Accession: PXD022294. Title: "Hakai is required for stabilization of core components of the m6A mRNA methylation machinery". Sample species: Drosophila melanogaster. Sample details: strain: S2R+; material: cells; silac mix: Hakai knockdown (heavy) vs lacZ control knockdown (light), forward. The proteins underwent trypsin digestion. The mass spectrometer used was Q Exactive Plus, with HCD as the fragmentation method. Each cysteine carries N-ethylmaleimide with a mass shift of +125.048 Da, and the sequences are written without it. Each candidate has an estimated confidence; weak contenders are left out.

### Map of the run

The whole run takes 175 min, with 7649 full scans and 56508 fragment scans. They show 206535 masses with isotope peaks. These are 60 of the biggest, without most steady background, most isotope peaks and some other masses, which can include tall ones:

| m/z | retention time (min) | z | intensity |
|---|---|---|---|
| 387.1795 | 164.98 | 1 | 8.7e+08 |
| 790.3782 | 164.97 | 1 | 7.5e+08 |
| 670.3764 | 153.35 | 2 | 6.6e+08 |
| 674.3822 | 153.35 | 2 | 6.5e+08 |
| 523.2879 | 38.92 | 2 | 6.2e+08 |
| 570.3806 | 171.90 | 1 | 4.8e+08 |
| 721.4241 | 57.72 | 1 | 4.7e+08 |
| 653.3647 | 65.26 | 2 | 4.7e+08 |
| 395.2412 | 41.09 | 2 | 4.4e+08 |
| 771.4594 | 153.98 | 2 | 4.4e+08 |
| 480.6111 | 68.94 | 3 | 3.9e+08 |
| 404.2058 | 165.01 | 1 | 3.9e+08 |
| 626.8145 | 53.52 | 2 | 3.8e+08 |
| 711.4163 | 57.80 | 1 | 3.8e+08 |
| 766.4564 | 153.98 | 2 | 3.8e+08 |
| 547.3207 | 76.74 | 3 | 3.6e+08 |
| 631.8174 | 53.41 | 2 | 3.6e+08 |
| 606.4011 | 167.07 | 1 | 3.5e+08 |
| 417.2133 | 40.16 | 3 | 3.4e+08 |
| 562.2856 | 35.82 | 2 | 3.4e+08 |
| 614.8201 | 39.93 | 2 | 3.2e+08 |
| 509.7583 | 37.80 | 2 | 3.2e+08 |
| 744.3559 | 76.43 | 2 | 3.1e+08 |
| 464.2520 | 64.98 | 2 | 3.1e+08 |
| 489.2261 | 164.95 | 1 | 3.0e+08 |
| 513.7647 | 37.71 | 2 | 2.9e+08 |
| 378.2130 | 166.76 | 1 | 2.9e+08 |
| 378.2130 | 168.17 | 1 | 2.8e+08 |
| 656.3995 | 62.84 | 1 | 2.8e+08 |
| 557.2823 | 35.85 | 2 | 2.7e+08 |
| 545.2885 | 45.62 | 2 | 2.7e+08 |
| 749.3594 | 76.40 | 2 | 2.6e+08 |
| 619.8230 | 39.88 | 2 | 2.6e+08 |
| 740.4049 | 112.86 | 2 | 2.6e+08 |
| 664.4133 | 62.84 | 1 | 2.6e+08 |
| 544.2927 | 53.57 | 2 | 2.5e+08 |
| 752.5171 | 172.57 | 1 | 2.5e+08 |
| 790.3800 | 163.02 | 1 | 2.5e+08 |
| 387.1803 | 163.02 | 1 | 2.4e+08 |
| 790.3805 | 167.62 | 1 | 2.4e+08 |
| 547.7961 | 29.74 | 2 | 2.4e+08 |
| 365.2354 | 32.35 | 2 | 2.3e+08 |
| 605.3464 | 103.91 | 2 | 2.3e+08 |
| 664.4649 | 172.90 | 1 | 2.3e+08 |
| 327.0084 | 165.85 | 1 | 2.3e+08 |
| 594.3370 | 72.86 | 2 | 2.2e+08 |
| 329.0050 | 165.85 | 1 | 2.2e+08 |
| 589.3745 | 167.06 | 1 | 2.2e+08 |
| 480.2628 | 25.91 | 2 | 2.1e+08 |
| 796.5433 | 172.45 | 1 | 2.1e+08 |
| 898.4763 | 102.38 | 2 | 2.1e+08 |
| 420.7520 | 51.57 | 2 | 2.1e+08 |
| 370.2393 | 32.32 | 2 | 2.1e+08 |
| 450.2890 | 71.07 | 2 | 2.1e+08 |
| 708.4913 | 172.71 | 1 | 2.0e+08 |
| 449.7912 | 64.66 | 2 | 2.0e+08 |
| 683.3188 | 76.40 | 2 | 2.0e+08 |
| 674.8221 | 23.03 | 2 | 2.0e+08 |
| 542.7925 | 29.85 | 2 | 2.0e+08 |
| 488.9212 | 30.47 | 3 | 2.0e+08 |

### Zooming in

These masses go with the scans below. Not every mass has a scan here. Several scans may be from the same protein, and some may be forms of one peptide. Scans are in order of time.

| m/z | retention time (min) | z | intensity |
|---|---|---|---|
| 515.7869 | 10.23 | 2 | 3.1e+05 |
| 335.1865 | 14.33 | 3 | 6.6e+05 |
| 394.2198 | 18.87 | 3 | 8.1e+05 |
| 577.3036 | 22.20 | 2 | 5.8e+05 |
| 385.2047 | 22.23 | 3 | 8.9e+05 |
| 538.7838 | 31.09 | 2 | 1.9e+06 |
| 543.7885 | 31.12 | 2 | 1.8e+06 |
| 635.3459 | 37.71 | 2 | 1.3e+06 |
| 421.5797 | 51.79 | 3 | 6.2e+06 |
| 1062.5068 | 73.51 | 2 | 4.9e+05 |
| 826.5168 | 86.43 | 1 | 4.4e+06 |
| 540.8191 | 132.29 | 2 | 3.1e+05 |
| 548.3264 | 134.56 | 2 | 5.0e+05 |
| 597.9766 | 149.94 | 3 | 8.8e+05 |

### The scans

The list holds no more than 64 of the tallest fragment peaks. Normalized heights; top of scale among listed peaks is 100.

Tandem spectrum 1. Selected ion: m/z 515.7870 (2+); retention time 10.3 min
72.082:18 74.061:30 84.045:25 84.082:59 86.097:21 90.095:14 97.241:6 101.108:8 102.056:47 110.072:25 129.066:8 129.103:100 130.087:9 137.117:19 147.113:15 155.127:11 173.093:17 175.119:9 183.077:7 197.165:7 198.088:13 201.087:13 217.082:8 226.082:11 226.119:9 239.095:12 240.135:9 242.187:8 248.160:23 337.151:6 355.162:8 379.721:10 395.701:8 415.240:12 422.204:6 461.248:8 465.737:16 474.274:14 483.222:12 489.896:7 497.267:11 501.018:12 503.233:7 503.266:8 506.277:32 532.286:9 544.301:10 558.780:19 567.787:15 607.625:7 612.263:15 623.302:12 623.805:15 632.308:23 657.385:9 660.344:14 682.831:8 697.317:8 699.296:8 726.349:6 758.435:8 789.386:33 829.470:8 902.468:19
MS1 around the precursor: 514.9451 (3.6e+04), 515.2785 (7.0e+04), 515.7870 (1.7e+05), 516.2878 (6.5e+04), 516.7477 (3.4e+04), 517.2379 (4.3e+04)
Fragment annotation: y1 at 175.119; y4 at 461.248; y5 at 532.286; y6 at 660.344; y7 at 789.386; y8 at 902.468; b2 at 242.187; a1 at 101.108; immonium E-H2O at 84.045; immonium K-NH3 at 84.082; immonium L/I at 86.097; immonium E at 102.056
Possible sequences:
  KLEQAASQR | 90%
Source protein: Karst, isoform E (kst, A8JNJ6)

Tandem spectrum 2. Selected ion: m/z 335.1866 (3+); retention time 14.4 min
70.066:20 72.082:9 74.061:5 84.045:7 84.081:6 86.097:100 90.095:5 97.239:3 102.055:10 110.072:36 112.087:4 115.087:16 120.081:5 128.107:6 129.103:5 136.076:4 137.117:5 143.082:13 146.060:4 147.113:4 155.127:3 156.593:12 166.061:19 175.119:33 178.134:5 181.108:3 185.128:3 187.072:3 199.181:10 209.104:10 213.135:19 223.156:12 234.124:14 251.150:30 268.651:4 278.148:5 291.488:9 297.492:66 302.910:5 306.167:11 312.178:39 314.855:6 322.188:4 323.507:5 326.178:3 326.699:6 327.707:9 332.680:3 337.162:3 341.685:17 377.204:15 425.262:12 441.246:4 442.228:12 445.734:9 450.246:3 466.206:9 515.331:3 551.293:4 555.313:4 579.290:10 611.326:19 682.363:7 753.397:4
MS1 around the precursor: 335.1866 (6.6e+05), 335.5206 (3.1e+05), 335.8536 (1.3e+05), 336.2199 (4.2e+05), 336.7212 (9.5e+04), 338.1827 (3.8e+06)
Fragment annotation: y1 at 175.119; y2 at 312.178; y2^2+ at 156.593; y3 at 425.262; y3^2+ at 213.135; y5 at 611.326; y5^2+ at 306.167; y6 at 682.363; y6^2+ at 341.685; y7 at 753.397; y7^2+ at 377.204; y8^2+ at 445.734; y8^3+ at 297.492; b2 at 251.150; b3 at 322.188; b5 at 450.246; b6 at 579.290; y4-H2O^2+ at 268.651; y6-H2O^2+ at 332.680; a2 at 223.156; a6 at 551.293; internal AA-CO at 115.087; internal AA at 143.082; internal HA-CO at 181.108; internal GE at 187.072; internal HA at 209.104; internal HAAG at 337.162; immonium E-H2O at 84.045; immonium L/I at 86.097; immonium E at 102.055; immonium H at 110.072; immonium R-NH3 at 112.087
Possible sequences:
  LHAAGEIHR | 99%
Source protein: Karst, isoform E (kst, A8JNJ6)

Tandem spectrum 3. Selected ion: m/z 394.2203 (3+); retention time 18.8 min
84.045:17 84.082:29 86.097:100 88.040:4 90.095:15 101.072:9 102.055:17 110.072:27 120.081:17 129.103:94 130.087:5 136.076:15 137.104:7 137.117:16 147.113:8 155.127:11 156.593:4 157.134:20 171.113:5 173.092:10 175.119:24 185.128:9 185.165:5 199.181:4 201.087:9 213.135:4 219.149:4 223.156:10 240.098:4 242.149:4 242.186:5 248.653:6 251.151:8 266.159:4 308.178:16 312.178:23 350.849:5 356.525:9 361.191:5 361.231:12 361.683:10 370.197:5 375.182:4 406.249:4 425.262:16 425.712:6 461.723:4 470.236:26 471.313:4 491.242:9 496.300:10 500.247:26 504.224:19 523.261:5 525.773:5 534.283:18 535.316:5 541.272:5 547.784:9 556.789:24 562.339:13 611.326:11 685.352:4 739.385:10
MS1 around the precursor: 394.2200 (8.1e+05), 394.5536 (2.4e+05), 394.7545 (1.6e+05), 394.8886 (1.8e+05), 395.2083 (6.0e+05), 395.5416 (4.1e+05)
Fragment annotation: y1 at 175.119; y2 at 312.178; y2^2+ at 156.593; y3 at 425.262; y3^2+ at 213.135; y4 at 496.300; y4^2+ at 248.653; y5 at 611.326; y6 at 739.385; y6^2+ at 370.197; y8^2+ at 470.236; y9^2+ at 534.283; y9^3+ at 356.525; b2 at 242.186; b6 at 685.352; y6-H2O^2+ at 361.191; y6-NH3^2+ at 361.683; y7-H2O^2+ at 425.712; y8-NH3^2+ at 461.723; y9-NH3^2+ at 525.773; immonium E-H2O at 84.045; immonium K-NH3 at 84.082; immonium L/I at 86.097; immonium D at 88.040; immonium Q at 101.072; immonium E at 102.055; immonium H at 110.072
Possible sequences:
  LKAEQDAIHR | 99%
Source protein: Karst, isoform E (kst, A8JNJ6)

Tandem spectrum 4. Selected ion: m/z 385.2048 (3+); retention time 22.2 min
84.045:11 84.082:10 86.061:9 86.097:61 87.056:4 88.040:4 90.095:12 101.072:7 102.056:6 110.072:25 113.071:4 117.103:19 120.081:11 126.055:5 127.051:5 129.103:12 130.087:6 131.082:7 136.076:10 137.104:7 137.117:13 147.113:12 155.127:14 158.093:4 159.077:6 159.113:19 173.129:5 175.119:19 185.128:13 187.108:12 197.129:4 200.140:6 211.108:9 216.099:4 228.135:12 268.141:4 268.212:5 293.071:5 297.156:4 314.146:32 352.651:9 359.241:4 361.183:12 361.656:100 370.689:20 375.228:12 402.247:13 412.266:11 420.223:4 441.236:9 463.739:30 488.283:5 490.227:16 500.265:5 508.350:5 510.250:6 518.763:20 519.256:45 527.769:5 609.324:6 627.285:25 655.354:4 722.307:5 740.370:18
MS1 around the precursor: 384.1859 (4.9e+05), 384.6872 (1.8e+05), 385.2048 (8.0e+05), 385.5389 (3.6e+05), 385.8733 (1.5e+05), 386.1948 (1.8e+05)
Fragment annotation: y1 at 175.119; y3 at 361.183; y4 at 490.227; y5 at 627.285; y5^2+ at 314.146; y6 at 740.370; y6^2+ at 370.689; y7^2+ at 420.223; y8^2+ at 463.739; y9^2+ at 527.769; b2 at 228.135; y1-NH3 at 158.093; y9-H2O^2+ at 518.763; y9-NH3^2+ at 519.256; b2-NH3 at 211.108; b3-H2O at 297.156; a2 at 200.140; internal SV-CO at 159.113; internal SV at 187.108; internal QS at 216.099; immonium E-H2O at 84.045; immonium L/I at 86.097; immonium Q at 101.072; immonium E at 102.056; immonium H at 110.072
Possible sequences:
  VQSVIHEGER | 99%
Source protein: Karst, isoform E (kst, A8JNJ6)

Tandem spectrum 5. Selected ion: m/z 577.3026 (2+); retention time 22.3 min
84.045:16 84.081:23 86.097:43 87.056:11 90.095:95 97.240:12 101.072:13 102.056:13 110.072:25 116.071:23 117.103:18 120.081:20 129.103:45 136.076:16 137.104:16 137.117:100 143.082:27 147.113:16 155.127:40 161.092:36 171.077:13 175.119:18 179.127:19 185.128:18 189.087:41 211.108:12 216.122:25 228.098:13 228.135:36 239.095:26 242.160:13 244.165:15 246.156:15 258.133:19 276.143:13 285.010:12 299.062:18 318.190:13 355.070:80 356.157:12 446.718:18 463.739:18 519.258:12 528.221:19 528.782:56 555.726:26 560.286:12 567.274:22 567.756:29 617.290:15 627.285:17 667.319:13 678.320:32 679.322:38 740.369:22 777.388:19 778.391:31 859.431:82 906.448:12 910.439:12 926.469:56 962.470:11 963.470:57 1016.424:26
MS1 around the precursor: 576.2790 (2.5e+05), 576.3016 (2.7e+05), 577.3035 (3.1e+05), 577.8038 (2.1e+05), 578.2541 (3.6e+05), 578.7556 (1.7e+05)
Same neutral mass as scan 4, in a different charge state and at about the same time. Recurring here: scan 4's b2, y1, y5, y6 and y8^2+.
Fragment annotation: y1 at 175.119; y5 at 627.285; y6 at 740.369; y8 at 926.469; y8^2+ at 463.739; b2 at 228.135; y9-NH3^2+ at 519.258; b2-NH3 at 211.108; immonium E-H2O at 84.045; immonium L/I at 86.097; immonium Q at 101.072; immonium E at 102.056; immonium H at 110.072
Possible sequences:
  VQSVIHEGER | 90%
Source protein: Karst, isoform E (kst, A8JNJ6)

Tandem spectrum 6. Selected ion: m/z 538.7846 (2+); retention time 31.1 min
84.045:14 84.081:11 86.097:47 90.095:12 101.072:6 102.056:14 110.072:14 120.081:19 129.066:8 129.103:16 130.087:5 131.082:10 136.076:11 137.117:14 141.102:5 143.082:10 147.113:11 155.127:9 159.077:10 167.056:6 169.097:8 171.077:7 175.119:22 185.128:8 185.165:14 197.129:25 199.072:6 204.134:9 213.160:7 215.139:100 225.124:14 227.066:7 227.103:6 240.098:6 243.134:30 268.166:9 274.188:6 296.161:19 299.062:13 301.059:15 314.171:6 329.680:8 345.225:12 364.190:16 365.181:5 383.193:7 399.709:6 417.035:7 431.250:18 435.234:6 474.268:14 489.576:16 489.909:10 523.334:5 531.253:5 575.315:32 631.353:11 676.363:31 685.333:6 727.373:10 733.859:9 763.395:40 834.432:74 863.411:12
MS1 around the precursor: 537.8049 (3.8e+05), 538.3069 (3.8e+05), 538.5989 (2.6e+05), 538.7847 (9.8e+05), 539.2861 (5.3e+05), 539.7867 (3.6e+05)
Fragment annotation: y1 at 175.119; y2 at 274.188; y3 at 345.225; y4 at 474.268; y5 at 575.315; y6 at 676.363; y7 at 763.395; y8 at 834.432; b2 at 243.134; b3 at 314.171; y6-H2O^2+ at 329.680; b2-H2O at 225.124; b3-H2O at 296.161; b4-H2O at 383.193; a1 at 102.056; a2 at 215.139; internal AS-CO at 131.082; internal AS at 159.077; internal IA at 185.128; immonium E-H2O at 84.045; immonium L/I at 86.097
Possible sequences:
  EIASTTEAVR | 99%
Source protein: Karst, isoform E (kst, A8JNJ6)

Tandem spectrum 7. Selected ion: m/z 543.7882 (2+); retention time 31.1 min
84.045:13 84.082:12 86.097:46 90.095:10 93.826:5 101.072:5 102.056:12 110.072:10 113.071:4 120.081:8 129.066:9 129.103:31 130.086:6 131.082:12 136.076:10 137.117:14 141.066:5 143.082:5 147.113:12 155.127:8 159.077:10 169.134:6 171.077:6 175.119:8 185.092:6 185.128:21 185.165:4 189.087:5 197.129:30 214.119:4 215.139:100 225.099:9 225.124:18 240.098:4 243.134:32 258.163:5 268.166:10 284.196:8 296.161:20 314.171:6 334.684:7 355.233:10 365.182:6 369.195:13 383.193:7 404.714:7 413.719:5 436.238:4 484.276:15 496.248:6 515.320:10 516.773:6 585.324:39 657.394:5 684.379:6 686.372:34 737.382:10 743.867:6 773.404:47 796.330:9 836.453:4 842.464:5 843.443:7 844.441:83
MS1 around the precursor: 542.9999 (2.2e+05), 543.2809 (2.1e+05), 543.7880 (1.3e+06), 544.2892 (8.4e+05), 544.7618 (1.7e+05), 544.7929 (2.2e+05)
Compared with scan 6, the neutral mass is about 10.01 Da heavier. The peaks in common include that scan's b2 and b3. Shifted by that mass: scan 6's y1 to 185.128, y2 to 284.196, y3 to 355.233, y4 to 484.276, y5 to 585.324.
Fragment annotation: y1 at 185.128; y2 at 284.196; y3 at 355.233; y4 at 484.276; y5 at 585.324; y6 at 686.372; y7 at 773.404; y8 at 844.441; b2 at 243.134; b3 at 314.171; y6-H2O^2+ at 334.684; y8-H2O^2+ at 413.719; b2-H2O at 225.124; b3-H2O at 296.161; b4-H2O at 383.193; a1 at 102.056; a2 at 215.139; internal AS-CO at 131.082; internal AS-H2O at 141.066; internal AS at 159.077; internal ST-H2O at 171.077; internal ST at 189.087; immonium E-H2O at 84.045; immonium L/I at 86.097
Possible sequences:
  EIASTTEAVR[Label:13C(6)15N(4)] | 99%
Source protein: Karst, isoform E (kst, A8JNJ6)

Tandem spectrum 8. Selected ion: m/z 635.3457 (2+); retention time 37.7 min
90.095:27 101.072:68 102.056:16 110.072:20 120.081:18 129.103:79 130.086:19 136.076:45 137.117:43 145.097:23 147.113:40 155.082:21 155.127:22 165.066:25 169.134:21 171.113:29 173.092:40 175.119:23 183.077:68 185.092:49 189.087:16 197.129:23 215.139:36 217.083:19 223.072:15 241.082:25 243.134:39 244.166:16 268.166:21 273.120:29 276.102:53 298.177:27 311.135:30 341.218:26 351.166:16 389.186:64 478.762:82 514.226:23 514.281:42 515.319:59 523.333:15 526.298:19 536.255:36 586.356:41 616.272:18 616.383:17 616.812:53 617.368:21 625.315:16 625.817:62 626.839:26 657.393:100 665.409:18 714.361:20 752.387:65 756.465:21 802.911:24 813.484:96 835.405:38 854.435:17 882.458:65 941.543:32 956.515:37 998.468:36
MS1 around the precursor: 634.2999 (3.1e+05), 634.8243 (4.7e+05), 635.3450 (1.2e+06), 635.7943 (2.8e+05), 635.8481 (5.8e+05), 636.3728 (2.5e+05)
Fragment annotation: y1 at 175.119; y8 at 956.515; y8^2+ at 478.762; y9^2+ at 514.281; b2 at 243.134; b8 at 882.458; a1 at 102.056; a2 at 215.139
Possible sequences:
  ELAPVEDKVNR | 90%
Source protein: Karst, isoform E (kst, A8JNJ6)

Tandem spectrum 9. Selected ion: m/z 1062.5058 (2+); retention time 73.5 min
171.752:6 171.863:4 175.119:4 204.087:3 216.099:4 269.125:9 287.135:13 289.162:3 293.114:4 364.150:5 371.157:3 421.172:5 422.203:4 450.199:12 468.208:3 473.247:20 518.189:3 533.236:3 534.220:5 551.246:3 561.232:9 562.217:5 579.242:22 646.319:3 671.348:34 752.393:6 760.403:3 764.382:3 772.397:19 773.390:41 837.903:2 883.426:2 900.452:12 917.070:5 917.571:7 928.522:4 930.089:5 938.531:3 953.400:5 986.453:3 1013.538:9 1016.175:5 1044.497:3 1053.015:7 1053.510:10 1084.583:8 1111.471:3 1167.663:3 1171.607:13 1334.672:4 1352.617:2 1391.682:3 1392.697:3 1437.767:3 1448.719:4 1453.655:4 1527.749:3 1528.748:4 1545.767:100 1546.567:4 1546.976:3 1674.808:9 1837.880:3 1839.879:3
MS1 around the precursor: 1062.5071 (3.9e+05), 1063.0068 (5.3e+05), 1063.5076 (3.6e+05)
Fragment annotation: y1 at 175.119; y2 at 289.162; y4 at 473.247; y6 at 671.348; y7 at 772.397; y8 at 900.452; y9 at 1013.538; y10 at 1084.583; y11 at 1171.607; y12 at 1334.672; y13 at 1391.682; y14 at 1448.719; y15 at 1545.767; y15^2+ at 773.390; y16 at 1674.808; y16^2+ at 837.903; y17 at 1837.880; b3 at 287.135; b4 at 450.199; b5 at 579.242; b9 at 953.400; b11 at 1111.471; b13 at 1352.617; b14 at 1453.655; y8-NH3 at 883.426; y15-H2O at 1527.749; y15-NH3 at 1528.748; y15-H2O^2+ at 764.382; b3-H2O at 269.125; b5-H2O at 561.232; b5-NH3 at 562.217; a4 at 422.203; a5 at 551.246; internal SQ at 216.099; internal YE at 293.114; internal QYE at 421.172; internal PGGYSA at 533.236; y13 13C at 1392.697
Possible sequences:
  ASQYEPGGYSALQTPTPSNR | 99%
Source protein: Karst, isoform E (kst, A8JNJ6)

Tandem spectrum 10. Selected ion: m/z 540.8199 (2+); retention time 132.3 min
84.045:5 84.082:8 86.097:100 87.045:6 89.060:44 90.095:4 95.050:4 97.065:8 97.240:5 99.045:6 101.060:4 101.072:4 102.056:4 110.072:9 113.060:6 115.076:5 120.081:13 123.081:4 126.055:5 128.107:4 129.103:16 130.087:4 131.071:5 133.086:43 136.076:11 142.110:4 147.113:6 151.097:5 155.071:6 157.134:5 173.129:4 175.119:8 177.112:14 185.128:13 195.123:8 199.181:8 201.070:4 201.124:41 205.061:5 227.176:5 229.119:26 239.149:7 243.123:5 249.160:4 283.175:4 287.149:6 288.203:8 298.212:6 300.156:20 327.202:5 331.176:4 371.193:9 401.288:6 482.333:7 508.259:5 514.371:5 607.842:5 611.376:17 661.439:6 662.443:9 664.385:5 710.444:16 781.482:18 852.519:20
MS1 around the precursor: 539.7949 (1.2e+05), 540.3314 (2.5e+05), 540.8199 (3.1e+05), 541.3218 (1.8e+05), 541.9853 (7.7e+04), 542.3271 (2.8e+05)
Fragment annotation: y1 at 185.128; y2 at 298.212; y4 at 482.333; y5 at 611.376; y6 at 710.444; y7 at 781.482; y8 at 852.519; b2 at 229.119; b3 at 300.156; b4 at 371.193; a2 at 201.124; internal LI-CO at 199.181; internal LI at 227.176; immonium E-H2O at 84.045; immonium L/I at 86.097; immonium E at 102.056
Possible sequences:
  DLAAVEALIR[Label:13C(6)15N(4)] | 99%
Source protein: Karst, isoform E (kst, A8JNJ6)

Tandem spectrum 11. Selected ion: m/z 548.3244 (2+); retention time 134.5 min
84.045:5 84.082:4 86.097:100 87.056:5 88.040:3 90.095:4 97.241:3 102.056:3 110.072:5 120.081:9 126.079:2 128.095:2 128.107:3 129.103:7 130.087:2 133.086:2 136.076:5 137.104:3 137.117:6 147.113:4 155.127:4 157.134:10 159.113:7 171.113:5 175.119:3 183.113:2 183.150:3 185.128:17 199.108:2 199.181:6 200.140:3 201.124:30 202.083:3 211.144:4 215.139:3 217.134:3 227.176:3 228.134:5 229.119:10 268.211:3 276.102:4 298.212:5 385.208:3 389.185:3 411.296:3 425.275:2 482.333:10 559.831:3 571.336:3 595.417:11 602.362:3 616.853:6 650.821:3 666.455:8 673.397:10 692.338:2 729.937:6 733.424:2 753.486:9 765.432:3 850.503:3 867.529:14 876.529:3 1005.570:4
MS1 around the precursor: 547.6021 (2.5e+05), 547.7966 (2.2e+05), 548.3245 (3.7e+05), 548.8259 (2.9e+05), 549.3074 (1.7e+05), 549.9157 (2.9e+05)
Fragment annotation: y1 at 185.128; y2 at 298.212; y3 at 411.296; y4 at 482.333; y5 at 595.417; y6 at 666.455; y7 at 753.486; y8 at 867.529; b2 at 229.119; y8-NH3 at 850.503; a1 at 88.040; a2 at 201.124; internal LL-CO at 199.181; internal LN-CO at 200.140; internal NS at 202.083; internal LL at 227.176; internal LN at 228.134; immonium L/I at 86.097; immonium N at 87.056
Possible sequences:
  DLNSALALLR[Label:13C(6)15N(4)] | 99%
Source protein: Karst, isoform E (kst, A8JNJ6)

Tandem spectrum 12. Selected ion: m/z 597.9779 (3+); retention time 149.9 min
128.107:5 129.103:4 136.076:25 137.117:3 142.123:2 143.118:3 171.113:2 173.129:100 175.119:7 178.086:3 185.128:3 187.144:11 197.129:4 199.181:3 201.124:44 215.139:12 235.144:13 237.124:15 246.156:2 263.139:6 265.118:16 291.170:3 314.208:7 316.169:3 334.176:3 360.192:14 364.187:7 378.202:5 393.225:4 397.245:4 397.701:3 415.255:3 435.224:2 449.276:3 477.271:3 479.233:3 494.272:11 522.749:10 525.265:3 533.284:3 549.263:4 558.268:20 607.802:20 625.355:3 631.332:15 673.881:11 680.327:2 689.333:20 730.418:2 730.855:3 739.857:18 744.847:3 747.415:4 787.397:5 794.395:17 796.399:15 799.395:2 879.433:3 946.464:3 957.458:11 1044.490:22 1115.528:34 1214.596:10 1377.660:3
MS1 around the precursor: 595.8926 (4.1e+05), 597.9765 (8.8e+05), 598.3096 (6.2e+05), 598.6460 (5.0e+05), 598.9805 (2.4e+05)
Fragment annotation: y1 at 175.119; y2 at 246.156; y3 at 393.225; y4 at 494.272; y5 at 631.332; y5^2+ at 316.169; y6 at 794.395; y6^2+ at 397.701; y7 at 957.458; y7^2+ at 479.233; y8 at 1044.490; y8^2+ at 522.749; y9 at 1115.528; y9^2+ at 558.268; y10 at 1214.596; y10^2+ at 607.802; y11 at 1377.660; y11^2+ at 689.333; y12^2+ at 739.857; y13^2+ at 796.399; b2 at 201.124; b3 at 314.208; b4 at 415.255; y9-H2O^2+ at 549.263; y11-H2O^2+ at 680.327; y12-H2O^2+ at 730.855; y13-H2O^2+ at 787.397; b4-H2O at 397.245; b7-H2O at 730.418; a2 at 173.129; internal VA-CO at 143.118; internal VA at 171.113; internal LT-CO at 187.144; internal LT-H2O at 197.129; internal LT at 215.139; internal YV-CO at 235.144; internal TY-CO at 237.124; internal YV at 263.139; internal TY at 265.118; internal YVA at 334.176; internal LTY-H2O at 360.192; internal TYV at 364.187; internal LTY at 378.202; internal TYVA at 435.224; internal LTYV at 477.271; immonium Y at 136.076
Possible sequences:
  SILTYVASYYHTFAR | 99%
Source protein: Karst, isoform E (kst, A8JNJ6)

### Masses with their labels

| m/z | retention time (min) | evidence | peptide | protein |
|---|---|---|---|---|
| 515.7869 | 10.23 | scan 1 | KLEQAASQR | kst |
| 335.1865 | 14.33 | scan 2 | LHAAGEIHR | kst |
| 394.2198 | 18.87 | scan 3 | LKAEQDAIHR | kst |
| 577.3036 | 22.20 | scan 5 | VQSVIHEGER | kst |
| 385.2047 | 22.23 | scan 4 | VQSVIHEGER | kst |
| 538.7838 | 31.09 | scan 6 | EIASTTEAVR | kst |
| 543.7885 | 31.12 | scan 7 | EIASTTEAVR[Label:13C(6)15N(4)] | kst |
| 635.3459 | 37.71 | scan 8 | ELAPVEDKVNR | kst |
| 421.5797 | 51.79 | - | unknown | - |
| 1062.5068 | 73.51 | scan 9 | ASQYEPGGYSALQTPTPSNR | kst |
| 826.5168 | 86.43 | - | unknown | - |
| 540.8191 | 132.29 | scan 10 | DLAAVEALIR[Label:13C(6)15N(4)] | kst |
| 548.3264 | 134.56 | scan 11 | DLNSALALLR[Label:13C(6)15N(4)] | kst |
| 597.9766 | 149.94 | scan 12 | SILTYVASYYHTFAR | kst |

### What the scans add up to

- Scans 1, 2, 3, 4, 5, 6, 7, 8, 9, 10, 11 and 12: 10 peptides of Karst, isoform E (kst, A8JNJ6). These scans cover residues 28-47, 290-304, 558-567, 1179-1189, 1320-1329, 1547-1555, 1972-1980, 2006-2015, 2542-2551 and 2884-2893 of its 4337 residues.